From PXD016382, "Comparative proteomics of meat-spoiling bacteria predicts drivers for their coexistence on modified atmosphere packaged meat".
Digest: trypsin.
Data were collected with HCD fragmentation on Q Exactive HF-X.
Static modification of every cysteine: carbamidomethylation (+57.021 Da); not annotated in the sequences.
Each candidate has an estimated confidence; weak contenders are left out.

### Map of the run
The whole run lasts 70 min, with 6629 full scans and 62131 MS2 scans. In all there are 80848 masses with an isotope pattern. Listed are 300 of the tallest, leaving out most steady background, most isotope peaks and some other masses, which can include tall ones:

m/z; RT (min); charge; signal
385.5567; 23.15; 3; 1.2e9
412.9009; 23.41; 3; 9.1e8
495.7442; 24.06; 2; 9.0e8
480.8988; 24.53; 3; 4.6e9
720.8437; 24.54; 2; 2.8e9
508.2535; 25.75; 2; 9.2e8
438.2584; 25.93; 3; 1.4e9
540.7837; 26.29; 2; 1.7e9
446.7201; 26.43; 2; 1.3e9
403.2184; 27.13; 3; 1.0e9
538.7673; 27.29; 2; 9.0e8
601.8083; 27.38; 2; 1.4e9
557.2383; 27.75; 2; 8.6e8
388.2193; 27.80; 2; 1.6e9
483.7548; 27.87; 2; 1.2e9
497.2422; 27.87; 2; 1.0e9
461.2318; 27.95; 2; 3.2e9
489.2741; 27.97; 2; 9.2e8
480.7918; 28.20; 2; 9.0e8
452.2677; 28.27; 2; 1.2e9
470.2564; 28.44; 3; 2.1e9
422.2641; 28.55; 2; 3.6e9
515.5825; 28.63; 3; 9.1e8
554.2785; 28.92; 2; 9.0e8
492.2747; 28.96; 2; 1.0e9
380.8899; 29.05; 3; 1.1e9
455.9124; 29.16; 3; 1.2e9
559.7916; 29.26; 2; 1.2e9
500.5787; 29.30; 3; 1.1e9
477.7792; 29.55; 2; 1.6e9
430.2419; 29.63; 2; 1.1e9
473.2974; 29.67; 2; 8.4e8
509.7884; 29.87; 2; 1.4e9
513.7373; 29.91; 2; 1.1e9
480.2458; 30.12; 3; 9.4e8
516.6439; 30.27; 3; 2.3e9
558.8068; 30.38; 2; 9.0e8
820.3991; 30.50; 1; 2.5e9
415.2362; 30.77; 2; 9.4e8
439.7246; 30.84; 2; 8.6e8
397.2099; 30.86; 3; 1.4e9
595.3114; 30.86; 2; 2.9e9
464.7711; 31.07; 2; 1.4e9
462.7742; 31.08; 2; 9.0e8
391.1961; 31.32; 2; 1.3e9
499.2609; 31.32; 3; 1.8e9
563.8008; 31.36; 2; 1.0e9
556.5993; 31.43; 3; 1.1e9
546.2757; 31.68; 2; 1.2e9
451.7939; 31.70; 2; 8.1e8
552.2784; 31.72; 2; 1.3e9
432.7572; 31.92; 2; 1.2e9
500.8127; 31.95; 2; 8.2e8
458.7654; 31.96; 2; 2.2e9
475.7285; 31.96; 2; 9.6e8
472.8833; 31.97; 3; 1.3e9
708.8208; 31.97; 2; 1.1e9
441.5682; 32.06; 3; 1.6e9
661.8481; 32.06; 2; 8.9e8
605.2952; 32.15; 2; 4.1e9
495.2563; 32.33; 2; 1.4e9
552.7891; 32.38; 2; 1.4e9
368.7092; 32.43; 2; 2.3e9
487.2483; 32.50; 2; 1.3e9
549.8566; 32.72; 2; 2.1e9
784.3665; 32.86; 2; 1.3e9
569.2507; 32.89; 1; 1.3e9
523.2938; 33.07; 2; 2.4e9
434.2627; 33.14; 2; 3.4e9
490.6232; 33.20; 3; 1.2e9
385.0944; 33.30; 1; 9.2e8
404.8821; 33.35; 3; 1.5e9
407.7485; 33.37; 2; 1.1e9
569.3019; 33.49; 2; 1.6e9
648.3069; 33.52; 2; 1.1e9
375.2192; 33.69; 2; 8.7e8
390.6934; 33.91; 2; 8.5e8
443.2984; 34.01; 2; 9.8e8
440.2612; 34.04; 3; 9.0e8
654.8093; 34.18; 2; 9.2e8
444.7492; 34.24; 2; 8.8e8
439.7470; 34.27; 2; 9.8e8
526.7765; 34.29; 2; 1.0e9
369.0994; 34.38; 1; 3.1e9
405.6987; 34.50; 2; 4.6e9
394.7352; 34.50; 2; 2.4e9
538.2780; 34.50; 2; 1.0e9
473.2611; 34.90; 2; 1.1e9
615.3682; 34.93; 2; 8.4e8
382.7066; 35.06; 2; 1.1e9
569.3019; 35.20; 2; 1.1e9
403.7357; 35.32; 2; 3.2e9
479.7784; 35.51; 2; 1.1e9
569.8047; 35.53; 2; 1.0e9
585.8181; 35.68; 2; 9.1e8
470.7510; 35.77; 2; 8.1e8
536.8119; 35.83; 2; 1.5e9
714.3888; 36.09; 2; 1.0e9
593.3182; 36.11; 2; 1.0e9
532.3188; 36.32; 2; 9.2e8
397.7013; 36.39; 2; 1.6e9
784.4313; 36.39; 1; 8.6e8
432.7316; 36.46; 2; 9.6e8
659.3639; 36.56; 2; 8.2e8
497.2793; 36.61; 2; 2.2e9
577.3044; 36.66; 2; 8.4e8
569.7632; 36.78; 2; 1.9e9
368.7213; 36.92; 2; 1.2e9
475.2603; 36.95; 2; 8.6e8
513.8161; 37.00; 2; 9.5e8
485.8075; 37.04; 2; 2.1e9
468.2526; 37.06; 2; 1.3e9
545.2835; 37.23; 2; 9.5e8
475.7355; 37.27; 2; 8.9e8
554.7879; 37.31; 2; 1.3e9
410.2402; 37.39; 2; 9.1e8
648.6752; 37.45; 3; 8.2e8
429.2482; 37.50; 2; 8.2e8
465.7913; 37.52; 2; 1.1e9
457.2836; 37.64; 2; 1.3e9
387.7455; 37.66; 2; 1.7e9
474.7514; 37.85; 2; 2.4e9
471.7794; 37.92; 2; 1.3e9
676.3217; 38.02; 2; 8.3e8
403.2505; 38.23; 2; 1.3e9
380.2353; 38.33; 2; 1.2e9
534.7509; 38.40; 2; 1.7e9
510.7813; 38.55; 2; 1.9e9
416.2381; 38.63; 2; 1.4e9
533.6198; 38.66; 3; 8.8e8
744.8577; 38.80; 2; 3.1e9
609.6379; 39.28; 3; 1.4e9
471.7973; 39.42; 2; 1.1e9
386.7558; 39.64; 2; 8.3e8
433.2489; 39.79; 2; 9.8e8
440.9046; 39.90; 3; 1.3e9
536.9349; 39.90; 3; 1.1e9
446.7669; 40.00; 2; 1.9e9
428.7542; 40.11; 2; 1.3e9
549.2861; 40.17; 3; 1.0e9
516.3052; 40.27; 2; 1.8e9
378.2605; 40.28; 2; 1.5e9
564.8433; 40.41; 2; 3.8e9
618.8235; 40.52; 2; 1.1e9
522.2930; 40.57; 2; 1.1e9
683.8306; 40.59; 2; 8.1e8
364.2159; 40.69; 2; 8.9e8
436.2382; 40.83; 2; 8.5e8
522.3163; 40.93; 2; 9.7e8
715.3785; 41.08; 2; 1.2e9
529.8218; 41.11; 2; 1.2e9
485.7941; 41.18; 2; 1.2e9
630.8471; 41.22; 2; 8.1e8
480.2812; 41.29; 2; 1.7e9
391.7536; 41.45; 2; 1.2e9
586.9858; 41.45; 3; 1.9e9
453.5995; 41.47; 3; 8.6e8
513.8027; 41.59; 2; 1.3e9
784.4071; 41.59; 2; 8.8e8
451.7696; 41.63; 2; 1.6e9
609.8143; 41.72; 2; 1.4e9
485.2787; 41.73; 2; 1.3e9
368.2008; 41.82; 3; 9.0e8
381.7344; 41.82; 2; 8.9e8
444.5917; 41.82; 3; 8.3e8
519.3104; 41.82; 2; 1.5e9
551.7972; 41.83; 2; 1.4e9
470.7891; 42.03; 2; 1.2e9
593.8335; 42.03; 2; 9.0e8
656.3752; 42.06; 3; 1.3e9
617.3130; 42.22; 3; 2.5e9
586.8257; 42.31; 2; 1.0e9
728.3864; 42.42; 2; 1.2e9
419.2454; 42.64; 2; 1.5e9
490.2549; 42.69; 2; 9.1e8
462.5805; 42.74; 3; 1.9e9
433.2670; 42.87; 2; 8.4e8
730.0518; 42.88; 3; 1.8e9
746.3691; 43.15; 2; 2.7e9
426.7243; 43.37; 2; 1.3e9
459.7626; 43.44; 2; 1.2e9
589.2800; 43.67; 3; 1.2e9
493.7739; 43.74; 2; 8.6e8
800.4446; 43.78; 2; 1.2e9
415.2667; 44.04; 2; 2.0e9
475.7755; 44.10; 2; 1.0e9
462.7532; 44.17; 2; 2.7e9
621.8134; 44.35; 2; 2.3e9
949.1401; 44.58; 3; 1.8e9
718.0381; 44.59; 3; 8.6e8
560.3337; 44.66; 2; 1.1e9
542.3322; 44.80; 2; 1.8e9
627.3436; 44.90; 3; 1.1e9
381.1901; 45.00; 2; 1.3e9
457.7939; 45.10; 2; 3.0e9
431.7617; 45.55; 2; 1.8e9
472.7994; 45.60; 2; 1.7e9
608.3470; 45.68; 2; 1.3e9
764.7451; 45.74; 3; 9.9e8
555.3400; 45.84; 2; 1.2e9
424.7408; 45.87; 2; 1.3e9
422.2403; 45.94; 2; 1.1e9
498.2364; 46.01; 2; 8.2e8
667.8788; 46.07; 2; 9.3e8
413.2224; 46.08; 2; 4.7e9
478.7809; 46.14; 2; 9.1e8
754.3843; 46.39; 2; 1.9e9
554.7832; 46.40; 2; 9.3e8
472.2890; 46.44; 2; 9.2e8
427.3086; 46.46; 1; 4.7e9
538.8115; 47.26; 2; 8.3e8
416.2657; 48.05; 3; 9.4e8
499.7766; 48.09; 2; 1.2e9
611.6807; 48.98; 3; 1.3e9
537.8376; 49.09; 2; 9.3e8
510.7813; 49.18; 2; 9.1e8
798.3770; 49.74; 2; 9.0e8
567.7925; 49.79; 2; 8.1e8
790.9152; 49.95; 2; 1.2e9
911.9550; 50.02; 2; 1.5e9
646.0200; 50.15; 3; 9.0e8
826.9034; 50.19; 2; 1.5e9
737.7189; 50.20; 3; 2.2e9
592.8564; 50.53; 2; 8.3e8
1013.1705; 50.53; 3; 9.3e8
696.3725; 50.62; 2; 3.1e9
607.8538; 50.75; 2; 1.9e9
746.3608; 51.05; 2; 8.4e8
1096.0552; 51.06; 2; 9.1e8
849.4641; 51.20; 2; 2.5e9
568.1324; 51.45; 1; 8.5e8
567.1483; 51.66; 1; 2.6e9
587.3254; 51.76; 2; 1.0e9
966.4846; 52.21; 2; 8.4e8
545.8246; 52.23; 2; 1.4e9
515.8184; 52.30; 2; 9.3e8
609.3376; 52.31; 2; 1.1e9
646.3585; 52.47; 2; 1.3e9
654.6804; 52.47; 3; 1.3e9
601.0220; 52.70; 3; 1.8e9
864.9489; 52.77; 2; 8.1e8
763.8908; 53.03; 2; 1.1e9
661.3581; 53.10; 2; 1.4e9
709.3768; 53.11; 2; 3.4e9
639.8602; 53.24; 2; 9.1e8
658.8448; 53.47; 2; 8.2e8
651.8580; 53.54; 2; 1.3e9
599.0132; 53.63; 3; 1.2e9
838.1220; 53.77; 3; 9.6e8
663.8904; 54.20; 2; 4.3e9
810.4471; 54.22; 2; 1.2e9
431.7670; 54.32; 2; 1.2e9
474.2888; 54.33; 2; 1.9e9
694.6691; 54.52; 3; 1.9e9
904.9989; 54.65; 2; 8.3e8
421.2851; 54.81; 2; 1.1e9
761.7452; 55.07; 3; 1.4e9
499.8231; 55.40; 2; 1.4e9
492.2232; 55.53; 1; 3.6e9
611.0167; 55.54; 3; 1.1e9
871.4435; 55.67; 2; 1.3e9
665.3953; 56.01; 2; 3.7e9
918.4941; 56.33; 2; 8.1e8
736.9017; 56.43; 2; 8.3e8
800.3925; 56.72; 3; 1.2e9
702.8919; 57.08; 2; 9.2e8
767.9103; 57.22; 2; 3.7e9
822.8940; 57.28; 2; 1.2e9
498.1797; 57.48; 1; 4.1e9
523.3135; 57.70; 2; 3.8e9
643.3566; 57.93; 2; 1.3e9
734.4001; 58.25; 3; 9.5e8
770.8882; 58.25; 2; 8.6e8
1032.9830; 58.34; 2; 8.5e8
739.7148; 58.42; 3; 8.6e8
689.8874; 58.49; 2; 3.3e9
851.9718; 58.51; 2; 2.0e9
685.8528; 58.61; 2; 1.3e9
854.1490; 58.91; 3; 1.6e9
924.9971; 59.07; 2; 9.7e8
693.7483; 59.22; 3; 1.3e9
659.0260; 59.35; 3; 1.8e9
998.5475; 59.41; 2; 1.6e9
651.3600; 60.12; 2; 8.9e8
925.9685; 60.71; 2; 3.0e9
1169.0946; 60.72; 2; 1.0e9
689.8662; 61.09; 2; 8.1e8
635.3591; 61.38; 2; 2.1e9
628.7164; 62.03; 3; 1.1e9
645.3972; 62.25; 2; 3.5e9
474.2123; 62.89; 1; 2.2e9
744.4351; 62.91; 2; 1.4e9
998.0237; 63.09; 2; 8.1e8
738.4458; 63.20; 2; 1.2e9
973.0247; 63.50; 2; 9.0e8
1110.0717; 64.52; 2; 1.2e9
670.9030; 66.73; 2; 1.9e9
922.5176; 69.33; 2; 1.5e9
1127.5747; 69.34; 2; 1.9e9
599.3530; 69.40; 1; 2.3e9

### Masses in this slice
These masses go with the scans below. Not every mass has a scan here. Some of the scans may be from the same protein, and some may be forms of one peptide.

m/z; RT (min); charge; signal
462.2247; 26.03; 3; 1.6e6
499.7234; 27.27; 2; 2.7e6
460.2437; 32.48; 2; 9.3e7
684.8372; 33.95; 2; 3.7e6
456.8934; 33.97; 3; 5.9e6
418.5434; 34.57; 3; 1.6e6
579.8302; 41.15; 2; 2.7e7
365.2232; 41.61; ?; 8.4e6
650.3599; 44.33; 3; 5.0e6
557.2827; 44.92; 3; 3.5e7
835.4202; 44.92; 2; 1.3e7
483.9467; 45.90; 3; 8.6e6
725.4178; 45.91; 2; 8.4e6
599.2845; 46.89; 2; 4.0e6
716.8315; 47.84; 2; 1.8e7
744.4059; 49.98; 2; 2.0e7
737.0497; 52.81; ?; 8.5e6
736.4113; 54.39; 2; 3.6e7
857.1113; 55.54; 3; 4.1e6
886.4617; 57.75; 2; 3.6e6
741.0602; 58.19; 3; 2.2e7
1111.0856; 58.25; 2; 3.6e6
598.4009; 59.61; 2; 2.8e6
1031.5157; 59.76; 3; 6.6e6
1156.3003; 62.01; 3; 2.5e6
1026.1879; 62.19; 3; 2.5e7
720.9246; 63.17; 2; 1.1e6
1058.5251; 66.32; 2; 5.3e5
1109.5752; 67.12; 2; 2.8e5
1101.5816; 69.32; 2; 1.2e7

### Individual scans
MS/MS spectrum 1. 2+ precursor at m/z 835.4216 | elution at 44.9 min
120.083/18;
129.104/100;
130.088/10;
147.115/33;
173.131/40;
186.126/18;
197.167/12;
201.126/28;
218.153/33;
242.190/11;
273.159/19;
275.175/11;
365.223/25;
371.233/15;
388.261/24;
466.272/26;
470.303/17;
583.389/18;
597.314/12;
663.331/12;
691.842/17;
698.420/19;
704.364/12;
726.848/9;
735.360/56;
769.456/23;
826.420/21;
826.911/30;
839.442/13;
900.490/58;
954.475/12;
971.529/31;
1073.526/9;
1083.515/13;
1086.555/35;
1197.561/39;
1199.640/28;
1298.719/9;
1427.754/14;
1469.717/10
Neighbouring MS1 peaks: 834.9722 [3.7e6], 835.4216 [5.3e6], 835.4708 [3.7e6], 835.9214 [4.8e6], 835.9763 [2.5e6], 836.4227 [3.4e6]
Best match: SLSGKNEDELMTFAK
Chance of being right: 99%
Fragment assignments: 147.12: y1, 218.15: y2, 365.22: y3, 466.27: y4, 597.31: y5, 839.44: y7, 954.48: y8, 1083.52: y9, 1197.56: y10, 663.33: y11 2+, 691.84: y12 2+, 1469.72: y13, 735.36: y13 2+, 201.13: b2, 1073.53: b10, 726.85: b13 2+, 129.10: y1-H2O, 130.09: y1-NH3, 173.13: a2, 826.42: prec-H2O 2+, 826.91: prec-NH3 2+, 186.13: internal GK, 273.16: internal SGK, 120.08: imm F
Probable co-eluting peptide: KIEVLDAPVSGGDLGAK, charge 2, m/z 834.97; its peaks: 242.19: b2, 275.18: y3, 371.23: b3, 388.26: y4, 470.30: b4, 583.39: b5, 698.42: b6, 704.36: y8, 769.46: b7, 900.49: y10, 971.53: y11, 1086.56: y12, 1199.64: y13, 1298.72: y14, 1427.75: y15

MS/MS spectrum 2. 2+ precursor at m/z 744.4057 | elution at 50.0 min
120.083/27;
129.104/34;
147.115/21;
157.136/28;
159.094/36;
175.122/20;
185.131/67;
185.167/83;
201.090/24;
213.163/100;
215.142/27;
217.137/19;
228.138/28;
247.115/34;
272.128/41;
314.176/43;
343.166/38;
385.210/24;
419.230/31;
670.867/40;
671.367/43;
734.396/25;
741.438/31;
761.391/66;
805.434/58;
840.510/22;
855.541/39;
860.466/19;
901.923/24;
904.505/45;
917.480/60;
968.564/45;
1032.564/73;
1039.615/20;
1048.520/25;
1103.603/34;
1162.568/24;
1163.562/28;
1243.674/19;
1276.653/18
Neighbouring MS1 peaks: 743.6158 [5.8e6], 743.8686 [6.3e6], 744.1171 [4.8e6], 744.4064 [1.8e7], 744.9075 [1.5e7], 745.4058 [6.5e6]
Best match: IAEAAGAVAVM[Oxidation]ALER
Chance of being right: 99%
Fragment assignments: 175.12: y1, 734.40: y6, 805.43: y7, 904.51: y8, 1032.56: y10, 1103.60: y11, 185.13: b2, 314.18: b3, 385.21: b4, 741.44: y7-CH4SO, 840.51: y8-CH4SO, 968.56: y10-CH4SO, 157.14: a2, 228.14: internal GAV, 272.13: internal AEA, 343.17: internal AEAA

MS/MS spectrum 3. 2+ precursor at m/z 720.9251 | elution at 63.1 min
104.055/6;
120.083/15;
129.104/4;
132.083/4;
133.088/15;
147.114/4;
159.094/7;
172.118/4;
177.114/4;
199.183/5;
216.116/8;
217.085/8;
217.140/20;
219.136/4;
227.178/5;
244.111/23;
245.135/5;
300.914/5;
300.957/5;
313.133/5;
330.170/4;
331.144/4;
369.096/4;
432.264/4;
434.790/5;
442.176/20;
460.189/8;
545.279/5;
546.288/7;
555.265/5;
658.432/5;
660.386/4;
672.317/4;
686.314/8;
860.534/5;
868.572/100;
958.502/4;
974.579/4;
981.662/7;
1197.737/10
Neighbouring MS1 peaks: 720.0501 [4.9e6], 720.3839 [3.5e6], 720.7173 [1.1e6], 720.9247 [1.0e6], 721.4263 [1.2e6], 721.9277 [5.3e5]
Best match: GWSEIPILIVSAR
Chance of being right: 99%
Fragment assignments: 432.26: y4, 658.43: y6, 868.57: y8, 434.79: y8 2+, 981.66: y9, 1197.74: y11, 244.11: b2, 331.14: b3, 460.19: b4, 313.13: b3-H2O, 442.18: b4-H2O, 555.27: b5-H2O, 216.12: a2, 199.18: internal IL-CO, 217.09: internal SE, 227.18: internal IL, 330.17: internal SEI, 159.09: imm W

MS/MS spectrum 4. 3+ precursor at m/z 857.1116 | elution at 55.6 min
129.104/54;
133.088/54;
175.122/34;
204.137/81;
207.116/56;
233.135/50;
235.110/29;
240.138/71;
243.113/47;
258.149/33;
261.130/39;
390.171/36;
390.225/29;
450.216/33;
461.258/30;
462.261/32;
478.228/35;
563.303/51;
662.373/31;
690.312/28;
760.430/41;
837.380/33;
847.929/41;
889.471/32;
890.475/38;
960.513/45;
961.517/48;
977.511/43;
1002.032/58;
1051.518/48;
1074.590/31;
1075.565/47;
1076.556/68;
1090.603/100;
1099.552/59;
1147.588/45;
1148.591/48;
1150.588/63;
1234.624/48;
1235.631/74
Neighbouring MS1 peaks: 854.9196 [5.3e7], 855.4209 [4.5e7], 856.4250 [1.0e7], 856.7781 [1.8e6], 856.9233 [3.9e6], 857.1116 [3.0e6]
Best match: VSALDEGADDYITKPFGTSELLAR as its M+1 isotope
Chance of being right: 60%
Fragment assignments: 175.12: y1, 1090.60: y10, 977.51: y18 2+, 1099.55: y20 2+, 258.15: b3, 1147.59: y21-NH3 2+, 240.14: b3-H2O

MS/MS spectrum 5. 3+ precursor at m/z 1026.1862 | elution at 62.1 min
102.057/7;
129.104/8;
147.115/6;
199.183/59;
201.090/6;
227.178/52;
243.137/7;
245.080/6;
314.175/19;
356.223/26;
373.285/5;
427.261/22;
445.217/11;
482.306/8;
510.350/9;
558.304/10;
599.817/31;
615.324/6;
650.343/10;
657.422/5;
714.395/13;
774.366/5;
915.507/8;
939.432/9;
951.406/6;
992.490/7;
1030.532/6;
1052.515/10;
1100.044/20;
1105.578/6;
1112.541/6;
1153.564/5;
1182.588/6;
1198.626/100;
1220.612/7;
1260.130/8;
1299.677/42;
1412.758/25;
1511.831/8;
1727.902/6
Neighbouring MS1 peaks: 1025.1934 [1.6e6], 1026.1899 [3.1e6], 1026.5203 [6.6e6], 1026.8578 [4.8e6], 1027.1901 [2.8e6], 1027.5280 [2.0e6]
Best match: ILEAMGVDYIDESEVLTPADEEFHLLK
Chance of being right: 99%
Fragment assignments: 147.12: y1, 373.29: y3, 510.35: y4, 657.42: y5, 915.51: y7, 1030.53: y8, 1198.63: y10, 599.82: y10 2+, 1299.68: y11, 650.34: y11 2+, 1412.76: y12, 1511.83: y13, 1727.90: y15, 1260.13: y22 2+, 227.18: b2, 356.22: b3, 427.26: b4, 558.30: b5, 615.32: b6, 714.40: b7, 992.49: b9, 1105.58: b10, 1220.61: b11, 129.10: y1-H2O, 199.18: a2, 201.09: internal EA, 243.14: internal LE, 245.08: internal DE, 314.18: internal LEA, 445.22: internal LEAM, 102.06: imm E

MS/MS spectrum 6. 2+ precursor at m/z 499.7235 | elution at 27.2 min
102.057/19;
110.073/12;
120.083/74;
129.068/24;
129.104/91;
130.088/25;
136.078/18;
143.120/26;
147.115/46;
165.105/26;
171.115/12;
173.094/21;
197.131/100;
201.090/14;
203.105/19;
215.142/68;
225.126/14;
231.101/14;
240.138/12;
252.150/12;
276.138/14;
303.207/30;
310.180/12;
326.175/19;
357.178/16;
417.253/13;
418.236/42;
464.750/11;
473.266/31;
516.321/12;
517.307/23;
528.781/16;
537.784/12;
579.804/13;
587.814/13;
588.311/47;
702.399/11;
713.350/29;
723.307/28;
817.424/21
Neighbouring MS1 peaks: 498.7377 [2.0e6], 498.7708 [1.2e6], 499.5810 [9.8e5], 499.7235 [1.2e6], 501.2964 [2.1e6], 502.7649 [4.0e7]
Best match: FQESDMNK
Chance of being right: 75%
Fragment assignments: 147.12: y1, 723.31: y6, 276.14: b2, 130.09: y1-NH3, 120.08: imm F

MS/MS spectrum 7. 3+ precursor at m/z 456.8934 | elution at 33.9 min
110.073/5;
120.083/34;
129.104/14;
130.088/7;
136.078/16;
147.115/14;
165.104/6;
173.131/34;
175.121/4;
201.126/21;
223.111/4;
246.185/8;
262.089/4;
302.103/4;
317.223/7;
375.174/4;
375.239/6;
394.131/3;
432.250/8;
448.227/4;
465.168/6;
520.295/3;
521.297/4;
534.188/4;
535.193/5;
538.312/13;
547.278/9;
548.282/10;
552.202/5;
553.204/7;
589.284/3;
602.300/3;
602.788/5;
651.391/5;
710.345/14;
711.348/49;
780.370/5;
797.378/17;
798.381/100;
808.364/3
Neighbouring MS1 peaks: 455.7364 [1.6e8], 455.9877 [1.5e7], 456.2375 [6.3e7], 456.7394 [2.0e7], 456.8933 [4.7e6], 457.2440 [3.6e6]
Best match: FQESDMNKIEK
Chance of being right: 60%
Fragment assignments: 147.12: y1, 130.09: y1-NH3, 602.79: y10-NH3 2+, 120.08: imm F

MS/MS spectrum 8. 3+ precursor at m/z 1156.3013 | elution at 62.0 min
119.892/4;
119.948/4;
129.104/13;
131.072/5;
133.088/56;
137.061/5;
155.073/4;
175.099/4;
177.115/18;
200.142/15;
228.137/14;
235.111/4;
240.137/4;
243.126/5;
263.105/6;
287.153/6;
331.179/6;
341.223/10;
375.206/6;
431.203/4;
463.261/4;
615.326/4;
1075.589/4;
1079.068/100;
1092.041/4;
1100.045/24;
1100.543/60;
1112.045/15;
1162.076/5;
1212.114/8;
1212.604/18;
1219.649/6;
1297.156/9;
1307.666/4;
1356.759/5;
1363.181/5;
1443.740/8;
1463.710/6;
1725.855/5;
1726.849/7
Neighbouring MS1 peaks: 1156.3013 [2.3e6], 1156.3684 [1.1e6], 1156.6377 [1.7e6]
Best match: not identified

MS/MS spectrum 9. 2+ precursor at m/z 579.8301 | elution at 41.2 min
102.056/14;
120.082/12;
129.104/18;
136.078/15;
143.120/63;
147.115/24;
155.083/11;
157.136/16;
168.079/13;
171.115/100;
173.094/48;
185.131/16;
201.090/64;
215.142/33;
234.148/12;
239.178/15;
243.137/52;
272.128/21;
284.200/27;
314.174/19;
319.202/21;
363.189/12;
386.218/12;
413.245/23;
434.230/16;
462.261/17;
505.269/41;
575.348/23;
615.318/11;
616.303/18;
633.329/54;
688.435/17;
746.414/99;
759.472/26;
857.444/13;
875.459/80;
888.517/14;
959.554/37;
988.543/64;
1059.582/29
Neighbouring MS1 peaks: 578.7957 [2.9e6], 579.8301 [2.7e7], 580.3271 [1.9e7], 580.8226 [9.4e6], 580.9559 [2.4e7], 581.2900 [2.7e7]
Best match: VALEIQADATK
Chance of being right: 99%
Fragment assignments: 147.12: y1, 319.20: y3, 434.23: y4, 505.27: y5, 633.33: y6, 746.41: y7, 875.46: y8, 988.54: y9, 1059.58: y10, 171.12: b2, 284.20: b3, 413.25: b4, 129.10: y1-H2O, 615.32: y6-H2O, 616.30: y6-NH3, 857.44: y8-H2O, 143.12: a2, 155.08: internal AT-H2O, 157.14: internal AL-CO, 173.09: internal AT, 185.13: internal AL, 215.14: internal LE-CO, 243.14: internal LE, 314.17: internal ALE, 102.06: imm E
Probable co-eluting peptide: AEAEAILVESK, charge 2, m/z 580.32; its peaks: 201.09: b2, 234.15: y2, 272.13: b3, 363.19: y3, 462.26: y4, 575.35: y5, 688.44: y6, 759.47: y7, 888.52: y8, 959.55: y9

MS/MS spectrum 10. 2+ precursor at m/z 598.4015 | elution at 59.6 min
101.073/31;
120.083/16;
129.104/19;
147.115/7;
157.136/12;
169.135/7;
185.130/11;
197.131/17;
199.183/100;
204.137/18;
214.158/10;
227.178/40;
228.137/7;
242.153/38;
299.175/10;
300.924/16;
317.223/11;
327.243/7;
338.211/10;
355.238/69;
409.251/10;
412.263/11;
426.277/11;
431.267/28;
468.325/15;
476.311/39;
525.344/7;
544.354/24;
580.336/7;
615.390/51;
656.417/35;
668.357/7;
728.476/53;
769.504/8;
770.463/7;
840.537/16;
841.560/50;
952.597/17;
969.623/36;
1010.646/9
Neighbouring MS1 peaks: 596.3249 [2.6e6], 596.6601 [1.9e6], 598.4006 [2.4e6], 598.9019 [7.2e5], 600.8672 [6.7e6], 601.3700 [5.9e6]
Best match: IIQLLAINIGK
Chance of being right: 99%
Fragment assignments: 147.12: y1, 204.14: y2, 317.22: y3, 431.27: y4, 544.35: y5, 615.39: y6, 728.48: y7, 841.56: y8, 969.62: y9, 227.18: b2, 355.24: b3, 468.33: b4, 129.10: y1-H2O, 952.60: y9-NH3, 338.21: b3-NH3, 199.18: a2, 327.24: a3, 157.14: internal LA-CO, 185.13: internal LA, 214.16: internal IQ-CO, 228.14: internal IN, 242.15: internal IQ, 299.18: internal AIN, 412.26: internal LAIN, 426.28: internal QLLA, 101.07: imm Q

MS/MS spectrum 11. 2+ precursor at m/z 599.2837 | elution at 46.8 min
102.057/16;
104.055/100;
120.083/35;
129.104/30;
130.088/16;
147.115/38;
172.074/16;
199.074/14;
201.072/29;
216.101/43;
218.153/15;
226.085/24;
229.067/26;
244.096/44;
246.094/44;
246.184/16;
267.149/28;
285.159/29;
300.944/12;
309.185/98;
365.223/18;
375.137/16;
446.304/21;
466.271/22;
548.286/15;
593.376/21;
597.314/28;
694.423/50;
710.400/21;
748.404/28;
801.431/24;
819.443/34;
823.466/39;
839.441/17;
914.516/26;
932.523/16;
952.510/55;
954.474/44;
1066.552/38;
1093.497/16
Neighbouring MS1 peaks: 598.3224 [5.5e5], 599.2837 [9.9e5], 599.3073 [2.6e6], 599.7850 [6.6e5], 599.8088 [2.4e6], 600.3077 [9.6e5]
Relative to scan 1, the neutral mass is about 472.28 Da lighter. The peaks in common include that scan's y1, y2, y3, y4, y5, y7 and y8.
Best match: NEDELMTFAK
Chance of being right: 75%
Competing matches: ENDELMTFAK, probability 20%
Different peptides fit this precursor.
Fragment assignments (top candidate): 147.12: y1, 218.15: y2, 365.22: y3, 466.27: y4, 597.31: y5, 710.40: y6, 839.44: y7, 954.47: y8, 244.10: b2, 129.10: y1-H2O, 130.09: y1-NH3, 226.09: b2-H2O, 216.10: a2, 102.06: imm E, 104.06: imm M, 120.08: imm F

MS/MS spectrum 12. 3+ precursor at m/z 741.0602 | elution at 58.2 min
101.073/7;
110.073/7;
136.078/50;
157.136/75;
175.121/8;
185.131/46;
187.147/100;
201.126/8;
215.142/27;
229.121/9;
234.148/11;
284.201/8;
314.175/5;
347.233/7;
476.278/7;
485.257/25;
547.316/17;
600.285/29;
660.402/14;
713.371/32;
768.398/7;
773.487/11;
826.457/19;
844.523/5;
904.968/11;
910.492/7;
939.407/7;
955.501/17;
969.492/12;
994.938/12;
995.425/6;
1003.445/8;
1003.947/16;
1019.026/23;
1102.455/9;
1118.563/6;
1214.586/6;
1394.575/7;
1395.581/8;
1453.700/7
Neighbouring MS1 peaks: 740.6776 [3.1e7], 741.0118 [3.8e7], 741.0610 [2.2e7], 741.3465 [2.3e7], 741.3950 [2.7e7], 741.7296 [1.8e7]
Best match: AIVEATTHFEDYALLAELSK
Chance of being right: 99%
Fragment assignments: 234.15: y2, 347.23: y3, 476.28: y4, 547.32: y5, 660.40: y6, 773.49: y7, 844.52: y8, 768.40: y13 2+, 904.97: y16 2+, 969.49: y17 2+, 1019.03: y18 2+, 185.13: b2, 284.20: b3, 1214.59: b11, 157.14: a2, 201.13: internal LS, 229.12: internal VE, 314.18: internal LAE, 110.07: imm H, 136.08: imm Y
Probable co-eluting peptide: TLEDDGHGNYYEIIDYFR, charge 3, m/z 740.68; its peaks: 175.12: y1, 215.14: b2, 485.26: y3, 600.29: y4, 713.37: y5, 826.46: y6, 955.50: y7, 1102.46: b10, 1118.56: y8, 1394.58: b12

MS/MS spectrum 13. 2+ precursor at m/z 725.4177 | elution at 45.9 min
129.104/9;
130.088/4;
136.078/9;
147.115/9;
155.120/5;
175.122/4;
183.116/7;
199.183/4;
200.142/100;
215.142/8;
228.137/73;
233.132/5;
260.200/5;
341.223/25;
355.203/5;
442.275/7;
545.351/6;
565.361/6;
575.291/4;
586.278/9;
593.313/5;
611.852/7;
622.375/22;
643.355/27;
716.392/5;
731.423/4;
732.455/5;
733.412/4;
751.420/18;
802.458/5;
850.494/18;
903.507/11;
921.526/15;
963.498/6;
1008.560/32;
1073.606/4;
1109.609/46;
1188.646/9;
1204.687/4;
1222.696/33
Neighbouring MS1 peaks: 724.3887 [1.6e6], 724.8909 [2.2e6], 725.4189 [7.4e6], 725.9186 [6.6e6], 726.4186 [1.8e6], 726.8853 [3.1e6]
Best match: NILTSAVEGPHALK
Chance of being right: 99%
Fragment assignments: 147.12: y1, 260.20: y2, 622.38: y6, 751.42: y7, 850.49: y8, 921.53: y9, 1008.56: y10, 1109.61: y11, 1222.70: y12, 611.85: y12 2+, 228.14: b2, 341.22: b3, 442.28: b4, 129.10: y1-H2O, 130.09: y1-NH3, 733.41: y7-H2O, 1204.69: y12-H2O, 643.36: b13-H2O 2+, 200.14: a2, 215.14: internal LT

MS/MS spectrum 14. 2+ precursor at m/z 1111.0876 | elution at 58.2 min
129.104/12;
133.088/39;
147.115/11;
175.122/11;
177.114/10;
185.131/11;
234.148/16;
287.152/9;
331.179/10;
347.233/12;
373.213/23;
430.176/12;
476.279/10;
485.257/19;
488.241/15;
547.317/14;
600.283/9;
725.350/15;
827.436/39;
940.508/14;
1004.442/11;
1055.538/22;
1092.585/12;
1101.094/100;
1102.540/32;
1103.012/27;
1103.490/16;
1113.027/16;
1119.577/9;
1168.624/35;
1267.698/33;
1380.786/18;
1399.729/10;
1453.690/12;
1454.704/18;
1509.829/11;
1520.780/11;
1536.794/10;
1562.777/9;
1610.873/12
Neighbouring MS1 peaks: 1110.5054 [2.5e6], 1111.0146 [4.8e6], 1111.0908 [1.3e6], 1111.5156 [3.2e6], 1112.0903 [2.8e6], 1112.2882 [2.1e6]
Same neutral mass as scan 12, at another charge and at about the same time. The peaks in common include scan 12's b2, y2, y3, y4 and y5.
Best match: AIVEATTHFEDYALLAELSK
Chance of being right: 90%
Fragment assignments: 147.12: y1, 234.15: y2, 347.23: y3, 476.28: y4, 547.32: y5, 185.13: b2, 129.10: y1-H2O

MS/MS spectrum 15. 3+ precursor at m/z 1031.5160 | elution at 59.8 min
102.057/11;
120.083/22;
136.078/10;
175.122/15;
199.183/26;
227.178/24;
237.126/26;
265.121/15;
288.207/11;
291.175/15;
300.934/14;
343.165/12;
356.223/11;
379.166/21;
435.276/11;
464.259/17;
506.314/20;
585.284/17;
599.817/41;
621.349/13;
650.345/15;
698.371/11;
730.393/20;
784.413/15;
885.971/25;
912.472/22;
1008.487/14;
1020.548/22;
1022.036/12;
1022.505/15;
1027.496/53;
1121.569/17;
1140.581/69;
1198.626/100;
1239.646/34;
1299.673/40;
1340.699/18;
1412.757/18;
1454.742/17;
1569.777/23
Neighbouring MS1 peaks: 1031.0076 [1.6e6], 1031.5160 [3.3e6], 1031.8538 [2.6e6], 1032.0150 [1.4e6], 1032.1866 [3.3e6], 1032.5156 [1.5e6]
Relative to scan 5, the neutral mass is about 15.99 Da heavier. The peaks in common include that scan's b2, b3, y10, y10 2+, y11, y11 2+ and y12. Moved by the same mass: scan 5's b7 to 730.39, b9 to 1008.49, b10 to 1121.57.
Best match: ILEAM[Oxidation]GVDYIDESEVLTPADEEFHLLK
Chance of being right: 90%
Fragment assignments: 1198.63: y10, 599.82: y10 2+, 1299.67: y11, 650.35: y11 2+, 1412.76: y12, 227.18: b2, 356.22: b3, 730.39: b7, 1008.49: b9, 1121.57: b10, 698.37: y12-NH3 2+, 199.18: a2, 102.06: imm E, 120.08: imm F, 136.08: imm Y
Probable co-eluting peptide: TYGGIDNTVIDQYDAFLR, charge 2, m/z 1031.01; its peaks: 175.12: y1, 265.12: b2, 288.21: y2, 379.17: b4, 435.28: y3, 506.31: y4, 784.41: y6, 912.47: y7, 1027.50: y8, 1140.58: y9, 1239.65: y10, 1340.70: y11, 1454.74: y12, 1569.78: y13

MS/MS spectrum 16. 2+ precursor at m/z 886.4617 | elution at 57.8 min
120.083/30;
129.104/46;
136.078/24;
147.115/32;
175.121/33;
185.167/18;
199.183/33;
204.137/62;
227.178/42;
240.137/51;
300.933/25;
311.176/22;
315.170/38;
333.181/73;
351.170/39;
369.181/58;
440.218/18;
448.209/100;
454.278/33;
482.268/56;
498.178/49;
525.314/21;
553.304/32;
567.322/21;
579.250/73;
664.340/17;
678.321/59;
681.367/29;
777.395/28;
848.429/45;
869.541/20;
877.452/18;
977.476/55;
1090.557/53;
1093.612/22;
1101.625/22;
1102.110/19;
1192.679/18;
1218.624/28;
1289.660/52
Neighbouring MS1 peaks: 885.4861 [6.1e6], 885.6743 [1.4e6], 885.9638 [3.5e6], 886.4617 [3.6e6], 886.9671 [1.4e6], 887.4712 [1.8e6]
Best match: not identified

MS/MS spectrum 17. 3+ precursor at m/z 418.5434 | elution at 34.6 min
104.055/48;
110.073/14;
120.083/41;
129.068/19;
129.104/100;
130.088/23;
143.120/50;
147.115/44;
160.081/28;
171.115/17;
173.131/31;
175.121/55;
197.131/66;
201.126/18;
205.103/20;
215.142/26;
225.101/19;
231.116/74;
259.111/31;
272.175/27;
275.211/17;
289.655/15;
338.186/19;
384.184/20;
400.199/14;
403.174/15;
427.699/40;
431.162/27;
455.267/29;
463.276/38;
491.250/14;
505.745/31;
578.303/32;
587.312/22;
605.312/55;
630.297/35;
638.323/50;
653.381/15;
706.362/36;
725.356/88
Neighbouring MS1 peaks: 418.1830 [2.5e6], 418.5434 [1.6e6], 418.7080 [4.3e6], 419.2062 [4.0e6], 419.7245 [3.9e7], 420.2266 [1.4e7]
Best match: EIGVSHYEYR as its M+1 isotope
Chance of being right: 99%
Fragment assignments: 175.12: y1, 338.19: y2, 630.30: y4, 384.18: y5 2+, 427.70: y6 2+, 505.75: y8 2+, 605.31: b6-H2O, 215.14: a2, 110.07: imm H

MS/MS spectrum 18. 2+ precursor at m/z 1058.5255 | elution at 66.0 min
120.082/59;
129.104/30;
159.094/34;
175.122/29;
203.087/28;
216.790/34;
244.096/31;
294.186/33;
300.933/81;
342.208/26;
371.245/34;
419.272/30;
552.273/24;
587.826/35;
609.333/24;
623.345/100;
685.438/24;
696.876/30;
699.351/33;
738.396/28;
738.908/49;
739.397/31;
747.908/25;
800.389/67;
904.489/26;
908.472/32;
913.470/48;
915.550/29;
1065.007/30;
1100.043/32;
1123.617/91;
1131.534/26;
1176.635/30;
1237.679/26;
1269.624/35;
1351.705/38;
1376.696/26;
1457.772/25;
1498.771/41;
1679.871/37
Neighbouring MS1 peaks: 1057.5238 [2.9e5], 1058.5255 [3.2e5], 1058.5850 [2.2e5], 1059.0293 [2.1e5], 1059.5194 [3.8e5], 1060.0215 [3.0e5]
Best match: WNGPYFNNPILTFEEFK
Chance of being right: 90%
Fragment assignments: 294.19: y2, 552.27: y4, 699.35: y5, 800.39: y6, 913.47: y7, 1123.62: y9, 1237.68: y10, 1351.71: y11, 1498.77: y12, 908.47: y15 2+, 129.10: y1-H2O, 120.08: imm F, 159.09: imm W

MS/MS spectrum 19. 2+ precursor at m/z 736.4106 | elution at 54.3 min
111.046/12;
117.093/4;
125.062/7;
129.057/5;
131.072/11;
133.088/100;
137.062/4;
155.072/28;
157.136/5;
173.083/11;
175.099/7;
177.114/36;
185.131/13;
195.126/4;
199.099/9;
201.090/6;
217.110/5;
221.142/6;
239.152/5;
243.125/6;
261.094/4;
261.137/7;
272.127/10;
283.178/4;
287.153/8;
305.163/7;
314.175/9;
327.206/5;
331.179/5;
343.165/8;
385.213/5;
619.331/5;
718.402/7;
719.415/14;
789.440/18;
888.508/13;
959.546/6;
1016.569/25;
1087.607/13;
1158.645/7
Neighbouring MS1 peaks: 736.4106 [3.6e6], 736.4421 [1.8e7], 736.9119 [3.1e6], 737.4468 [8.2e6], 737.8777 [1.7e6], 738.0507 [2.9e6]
Against scan 2, this peptide measures about 15.99 Da lighter. Shared peaks include that scan's b2, b3 and b4. Shifted by that mass: scan 2's y6 to 718.40, y7 to 789.44, y8 to 888.51, y10 to 1016.57, y11 to 1087.61.
Best match: IAEAAGAVAVMALER
Chance of being right: 99%
Fragment assignments: 619.33: y5, 718.40: y6, 789.44: y7, 888.51: y8, 959.55: y9, 1016.57: y10, 1087.61: y11, 1158.65: y12, 185.13: b2, 314.18: b3, 385.21: b4, 157.14: a2, 272.13: internal AEA, 343.17: internal AEAA

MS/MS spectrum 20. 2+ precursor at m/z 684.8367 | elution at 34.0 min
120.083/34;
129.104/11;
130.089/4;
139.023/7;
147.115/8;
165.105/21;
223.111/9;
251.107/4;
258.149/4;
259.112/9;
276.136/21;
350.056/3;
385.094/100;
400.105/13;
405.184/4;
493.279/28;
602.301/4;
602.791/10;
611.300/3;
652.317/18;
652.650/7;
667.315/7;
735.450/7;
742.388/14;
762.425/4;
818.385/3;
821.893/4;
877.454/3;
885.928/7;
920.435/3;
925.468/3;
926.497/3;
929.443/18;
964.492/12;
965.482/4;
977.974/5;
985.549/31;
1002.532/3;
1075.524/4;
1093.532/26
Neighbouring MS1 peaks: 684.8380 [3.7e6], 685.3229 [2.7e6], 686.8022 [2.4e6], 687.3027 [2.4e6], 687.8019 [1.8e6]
Best match: FQESDMNKIEK
Chance of being right: 99%
Fragment assignments: 147.12: y1, 762.43: y6, 877.45: y7, 964.49: y8, 1093.53: y9, 611.30: y10 2+, 276.14: b2, 405.18: b3, 129.10: y1-H2O, 130.09: y1-NH3, 258.15: y2-H2O, 1075.52: y9-H2O, 602.30: y10-H2O 2+, 602.79: y10-NH3 2+, 259.11: b2-NH3, 120.08: imm F

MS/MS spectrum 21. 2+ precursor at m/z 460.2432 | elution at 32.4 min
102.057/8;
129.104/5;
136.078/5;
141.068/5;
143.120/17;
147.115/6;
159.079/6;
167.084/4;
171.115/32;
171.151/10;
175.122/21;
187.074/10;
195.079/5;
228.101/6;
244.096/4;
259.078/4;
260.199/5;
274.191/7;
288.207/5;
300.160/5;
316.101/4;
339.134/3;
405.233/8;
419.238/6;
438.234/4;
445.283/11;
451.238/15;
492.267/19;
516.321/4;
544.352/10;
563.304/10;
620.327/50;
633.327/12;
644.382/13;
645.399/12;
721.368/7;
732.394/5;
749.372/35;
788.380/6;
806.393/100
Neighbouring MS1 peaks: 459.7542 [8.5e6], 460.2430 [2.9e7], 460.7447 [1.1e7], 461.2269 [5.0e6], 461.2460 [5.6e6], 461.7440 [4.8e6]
Best match: IGEGASMVR
Chance of being right: 99%
Fragment assignments: 175.12: y1, 274.19: y2, 405.23: y3, 492.27: y4, 563.30: y5, 620.33: y6, 749.37: y7, 806.39: y8, 171.12: b2, 300.16: b3, 788.38: y8-H2O, 143.12: a2, 451.24: prec-H2O 2+, 141.07: internal AS-H2O, 159.08: internal AS, 187.07: internal GE, 244.10: internal GEG, 102.06: imm E

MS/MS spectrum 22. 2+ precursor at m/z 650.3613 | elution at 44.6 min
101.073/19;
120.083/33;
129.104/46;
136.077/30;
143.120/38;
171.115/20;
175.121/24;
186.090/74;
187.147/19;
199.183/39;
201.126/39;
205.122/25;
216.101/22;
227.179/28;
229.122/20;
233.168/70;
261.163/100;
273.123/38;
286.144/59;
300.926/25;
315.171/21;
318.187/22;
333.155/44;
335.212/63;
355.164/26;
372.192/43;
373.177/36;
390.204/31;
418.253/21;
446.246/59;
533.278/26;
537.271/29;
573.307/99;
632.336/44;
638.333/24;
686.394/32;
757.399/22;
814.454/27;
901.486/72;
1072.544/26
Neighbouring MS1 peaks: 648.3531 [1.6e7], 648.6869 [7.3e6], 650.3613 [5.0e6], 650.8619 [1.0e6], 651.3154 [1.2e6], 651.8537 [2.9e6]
Best match: GIDISQIPATER
Chance of being right: 99%
Fragment assignments: 175.12: y1, 573.31: y5, 686.39: y6, 814.45: y7, 901.49: y8, 171.12: b2, 286.14: b3, 143.12: a2, 101.07: imm Q

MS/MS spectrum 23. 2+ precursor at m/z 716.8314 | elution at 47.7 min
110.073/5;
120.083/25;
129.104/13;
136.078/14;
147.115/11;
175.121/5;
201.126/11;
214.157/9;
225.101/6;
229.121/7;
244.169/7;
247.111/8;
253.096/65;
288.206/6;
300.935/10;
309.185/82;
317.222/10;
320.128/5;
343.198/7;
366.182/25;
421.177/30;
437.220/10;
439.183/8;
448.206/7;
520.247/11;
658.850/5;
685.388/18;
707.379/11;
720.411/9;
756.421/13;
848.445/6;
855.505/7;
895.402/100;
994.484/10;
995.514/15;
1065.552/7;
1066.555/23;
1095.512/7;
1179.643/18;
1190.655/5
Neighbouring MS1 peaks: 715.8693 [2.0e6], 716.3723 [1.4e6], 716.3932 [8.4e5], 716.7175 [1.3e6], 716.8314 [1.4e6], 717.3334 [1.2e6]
Best match: SSYTVPFVCGCR
Chance of being right: 90%
Fragment assignments: 175.12: y1, 895.40: y7, 448.21: y7 2+, 994.48: y8, 1095.51: y9, 439.18: b4, 320.13: b3-H2O, 421.18: b4-H2O, 520.25: b5-H2O, 120.08: imm F, 136.08: imm Y
Probable co-eluting peptide: DHLAFCQEIGLK, charge 2, m/z 715.87; its peaks: 147.12: y1, 253.10: b2, 317.22: y3, 366.18: b3, 437.22: b4, 1065.55: y9

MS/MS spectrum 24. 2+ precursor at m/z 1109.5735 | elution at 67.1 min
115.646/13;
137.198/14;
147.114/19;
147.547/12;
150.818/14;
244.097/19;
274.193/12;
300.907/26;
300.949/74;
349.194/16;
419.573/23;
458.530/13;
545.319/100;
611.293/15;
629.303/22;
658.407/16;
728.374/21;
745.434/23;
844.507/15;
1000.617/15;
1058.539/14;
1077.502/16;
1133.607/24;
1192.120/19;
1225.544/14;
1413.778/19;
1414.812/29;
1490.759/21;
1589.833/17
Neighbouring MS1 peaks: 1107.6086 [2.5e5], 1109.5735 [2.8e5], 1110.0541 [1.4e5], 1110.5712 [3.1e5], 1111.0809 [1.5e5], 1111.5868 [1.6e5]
Best match: MADPTIVEEVM[Oxidation]AAVSIPVMAK
Chance of being right: 90%
Fragment assignments: 147.11: y1, 349.19: y3, 545.32: y5, 658.41: y6, 745.43: y7, 844.51: y8, 1133.61: y11, 1490.76: y14, 1589.83: y15, 629.30: b6, 728.37: b7, 611.29: b6-H2O

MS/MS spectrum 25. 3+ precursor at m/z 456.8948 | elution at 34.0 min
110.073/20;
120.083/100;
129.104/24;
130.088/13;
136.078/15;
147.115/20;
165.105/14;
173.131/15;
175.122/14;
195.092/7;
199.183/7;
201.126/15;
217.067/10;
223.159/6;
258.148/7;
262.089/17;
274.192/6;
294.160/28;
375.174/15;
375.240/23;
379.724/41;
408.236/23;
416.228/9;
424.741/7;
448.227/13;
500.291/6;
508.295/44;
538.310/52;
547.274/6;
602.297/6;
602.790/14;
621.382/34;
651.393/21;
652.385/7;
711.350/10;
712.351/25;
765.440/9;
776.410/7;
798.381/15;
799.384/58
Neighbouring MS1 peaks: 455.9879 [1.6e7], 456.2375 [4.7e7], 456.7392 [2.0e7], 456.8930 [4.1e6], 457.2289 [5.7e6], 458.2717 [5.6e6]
Best match: FQESDMNKIEK
Chance of being right: 60%
Fragment assignments: 147.12: y1, 547.27: y9 2+, 130.09: y1-NH3, 258.15: y2-H2O, 602.30: y10-H2O 2+, 602.79: y10-NH3 2+, 120.08: imm F

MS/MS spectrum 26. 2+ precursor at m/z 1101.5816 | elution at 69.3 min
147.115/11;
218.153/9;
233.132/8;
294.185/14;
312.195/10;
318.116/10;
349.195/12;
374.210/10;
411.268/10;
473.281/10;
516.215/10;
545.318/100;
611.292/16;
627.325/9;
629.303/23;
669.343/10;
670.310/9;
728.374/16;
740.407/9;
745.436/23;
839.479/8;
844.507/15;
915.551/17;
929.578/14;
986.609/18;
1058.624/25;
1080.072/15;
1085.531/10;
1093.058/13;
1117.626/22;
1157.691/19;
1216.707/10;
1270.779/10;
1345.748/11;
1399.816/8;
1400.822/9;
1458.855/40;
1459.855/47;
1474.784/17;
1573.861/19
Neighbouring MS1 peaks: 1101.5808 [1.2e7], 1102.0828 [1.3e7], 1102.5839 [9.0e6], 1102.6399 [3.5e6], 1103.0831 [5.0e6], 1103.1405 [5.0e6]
Relative to scan 24, the neutral mass is about 15.98 Da lighter. The peaks in common include scan 24's b6, b7, y1, y3, y5, y7 and y8. Moved by the same mass: scan 24's y11 to 1117.63, y14 to 1474.78, y15 to 1573.86.
Best match: MADPTIVEEVMAAVSIPVMAK
Chance of being right: 99%
Fragment assignments: 147.12: y1, 218.15: y2, 349.20: y3, 545.32: y5, 745.44: y7, 844.51: y8, 915.55: y9, 1117.63: y11, 1345.75: y13, 1474.78: y14, 1573.86: y15, 318.12: b3, 516.22: b5, 629.30: b6, 728.37: b7, 1085.53: b10, 611.29: b6-H2O, 1093.06: prec-NH3 2+, 294.19: internal PTI-H2O, 312.20: internal PTI, 411.27: internal PTIV

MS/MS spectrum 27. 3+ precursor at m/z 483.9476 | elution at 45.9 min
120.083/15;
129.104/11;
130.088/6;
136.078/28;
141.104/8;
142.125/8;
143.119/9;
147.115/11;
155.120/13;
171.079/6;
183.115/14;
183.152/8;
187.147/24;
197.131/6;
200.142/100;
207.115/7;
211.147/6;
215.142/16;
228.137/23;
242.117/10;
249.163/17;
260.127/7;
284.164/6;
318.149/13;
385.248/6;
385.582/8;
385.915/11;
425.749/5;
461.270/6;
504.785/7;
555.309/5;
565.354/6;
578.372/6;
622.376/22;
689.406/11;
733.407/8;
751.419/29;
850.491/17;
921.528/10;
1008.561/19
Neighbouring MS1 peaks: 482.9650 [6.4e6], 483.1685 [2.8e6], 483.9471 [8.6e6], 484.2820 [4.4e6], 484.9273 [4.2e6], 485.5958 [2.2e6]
The same neutral mass as scan 13, at another charge and at about the same time. Shared peaks include scan 13's b2, y1, y6, y7, y8, y9 and y10.
Best match: NILTSAVEGPHALK
Chance of being right: 99%
Fragment assignments: 147.12: y1, 565.35: y5, 622.38: y6, 751.42: y7, 850.49: y8, 425.75: y8 2+, 921.53: y9, 461.27: y9 2+, 1008.56: y10, 504.79: y10 2+, 555.31: y11 2+, 228.14: b2, 129.10: y1-H2O, 130.09: y1-NH3, 733.41: y7-H2O, 200.14: a2, 187.15: internal LT-CO, 197.13: internal LT-H2O, 215.14: internal LT, 242.12: internal TSA-H2O, 260.13: internal TSA

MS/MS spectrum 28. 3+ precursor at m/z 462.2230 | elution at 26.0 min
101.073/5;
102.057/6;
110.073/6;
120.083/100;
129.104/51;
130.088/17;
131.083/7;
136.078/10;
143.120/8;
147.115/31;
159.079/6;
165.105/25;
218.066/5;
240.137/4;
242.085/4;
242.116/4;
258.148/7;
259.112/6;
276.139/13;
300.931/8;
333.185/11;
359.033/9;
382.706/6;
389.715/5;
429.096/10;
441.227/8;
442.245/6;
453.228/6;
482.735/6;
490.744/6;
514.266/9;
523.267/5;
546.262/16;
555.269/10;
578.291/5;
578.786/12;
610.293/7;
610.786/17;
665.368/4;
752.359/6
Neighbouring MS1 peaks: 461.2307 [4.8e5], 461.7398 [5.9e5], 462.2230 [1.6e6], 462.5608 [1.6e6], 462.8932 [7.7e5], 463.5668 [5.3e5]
Best match: FQESDM[Oxidation]NKIEK
Chance of being right: 90%
Fragment assignments: 147.12: y1, 389.72: y6 2+, 490.74: y8 2+, 555.27: y9 2+, 276.14: b2, 129.10: y1-H2O, 130.09: y1-NH3, 258.15: y2-H2O, 523.27: y9-CH4SO 2+, 546.26: y9-H2O 2+, 610.29: y10-H2O 2+, 610.79: y10-NH3 2+, 259.11: b2-NH3, 101.07: imm Q, 102.06: imm E, 120.08: imm F

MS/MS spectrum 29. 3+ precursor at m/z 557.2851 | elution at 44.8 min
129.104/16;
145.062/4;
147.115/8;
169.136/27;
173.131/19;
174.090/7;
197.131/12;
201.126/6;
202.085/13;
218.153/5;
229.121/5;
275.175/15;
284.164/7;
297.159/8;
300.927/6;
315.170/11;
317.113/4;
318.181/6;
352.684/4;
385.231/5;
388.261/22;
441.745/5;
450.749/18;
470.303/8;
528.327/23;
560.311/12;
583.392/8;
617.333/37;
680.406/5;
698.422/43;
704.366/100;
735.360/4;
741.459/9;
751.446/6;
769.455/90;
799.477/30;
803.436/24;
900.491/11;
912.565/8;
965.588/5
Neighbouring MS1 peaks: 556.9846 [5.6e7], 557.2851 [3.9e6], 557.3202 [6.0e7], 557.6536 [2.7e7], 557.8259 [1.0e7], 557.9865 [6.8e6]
Same neutral mass as scan 1, in a different charge state and at about the same time. Recurring here: that scan's b2, y1, y2 and y13 2+.
Best match: SLSGKNEDELMTFAK
Chance of being right: 60%
Fragment assignments: 147.12: y1, 218.15: y2, 735.36: y13 2+, 201.13: b2, 173.13: a2

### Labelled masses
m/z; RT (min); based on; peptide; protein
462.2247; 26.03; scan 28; FQESDM[Oxidation]NKIEK; Zinc ribbon domain-containing protein (A0AAW9JU52)
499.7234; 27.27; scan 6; FQESDMNK (uncertain); Zinc ribbon domain-containing protein (A0AAW9JU52), if the peptide is right
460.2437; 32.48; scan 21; IGEGASMVR; pdxS
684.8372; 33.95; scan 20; FQESDMNKIEK; Zinc ribbon domain-containing protein (A0AAW9JU52)
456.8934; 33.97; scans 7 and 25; FQESDMNKIEK (uncertain); Zinc ribbon domain-containing protein (A0AAW9JU52), if the peptide is right
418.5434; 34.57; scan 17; EIGVSHYEYR as its M+1 isotope; DUF1398 domain-containing protein (A0AAW9K8K7)
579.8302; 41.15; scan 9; VALEIQADATK; VWA domain-containing protein (A0A1D2LLL7)
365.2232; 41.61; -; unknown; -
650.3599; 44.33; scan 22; GIDISQIPATER; pdxS
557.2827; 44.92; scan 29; SLSGKNEDELMTFAK (uncertain); pdxS, if the peptide is right
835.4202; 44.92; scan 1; SLSGKNEDELMTFAK; pdxS
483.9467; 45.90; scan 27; NILTSAVEGPHALK; VWA domain-containing protein (A0A1D2LLL7)
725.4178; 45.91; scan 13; NILTSAVEGPHALK; VWA domain-containing protein (A0A1D2LLL7)
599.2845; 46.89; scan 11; NEDELMTFAK (uncertain); pdxS, if the peptide is right
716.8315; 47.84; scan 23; SSYTVPFVCGCR; pdxS
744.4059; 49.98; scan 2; IAEAAGAVAVM[Oxidation]ALER; pdxS
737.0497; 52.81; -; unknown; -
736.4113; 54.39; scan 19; IAEAAGAVAVMALER; pdxS
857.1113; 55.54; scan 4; VSALDEGADDYITKPFGTSELLAR as its M+1 isotope (uncertain); Response regulator transcription factor (A0AAW9JXL6), if the peptide is right
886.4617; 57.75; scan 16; unknown; -
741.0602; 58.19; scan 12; AIVEATTHFEDYALLAELSK; pdxS
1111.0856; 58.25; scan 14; AIVEATTHFEDYALLAELSK; pdxS
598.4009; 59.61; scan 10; IIQLLAINIGK; Response regulator transcription factor (A0AAW9JXL6)
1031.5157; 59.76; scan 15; ILEAM[Oxidation]GVDYIDESEVLTPADEEFHLLK; pdxS
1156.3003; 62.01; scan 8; unknown; -
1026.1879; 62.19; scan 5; ILEAMGVDYIDESEVLTPADEEFHLLK; pdxS
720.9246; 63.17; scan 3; GWSEIPILIVSAR; Response regulator transcription factor (A0AAW9JXL6)
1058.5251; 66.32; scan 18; WNGPYFNNPILTFEEFK; GNAT family protein (A0AAW9K1G6)
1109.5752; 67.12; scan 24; MADPTIVEEVM[Oxidation]AAVSIPVMAK; pdxS
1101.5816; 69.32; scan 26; MADPTIVEEVMAAVSIPVMAK; pdxS

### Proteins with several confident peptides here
- Scans 1, 2, 5, 12, 14, 15, 19, 21, 22, 23, 24 and 26: 8 peptides of Pyridoxal 5'-phosphate synthase subunit PdxS (pdxS, A0AAW9K287). These scans cover residues 35-49, 63-83, 94-132, 141-149, 175-189, 252-271 and 279-290 of its 296 residues. Scans 11 and 29 may belong here too.
- Scans 3 and 10: 2 peptides of Response regulator transcription factor (RAK27_01985, A0AAW9JXL6). These scans cover residues 71-83 and 161-171 of its 228 residues. Scan 4 may belong here too.
- Scans 9, 13 and 27: 2 peptides of VWA domain-containing protein (CNY62_04250, A0A1D2LLL7, Brochothrix thermosphacta). These scans cover residues 129-139 and 151-164 of its 1219 residues.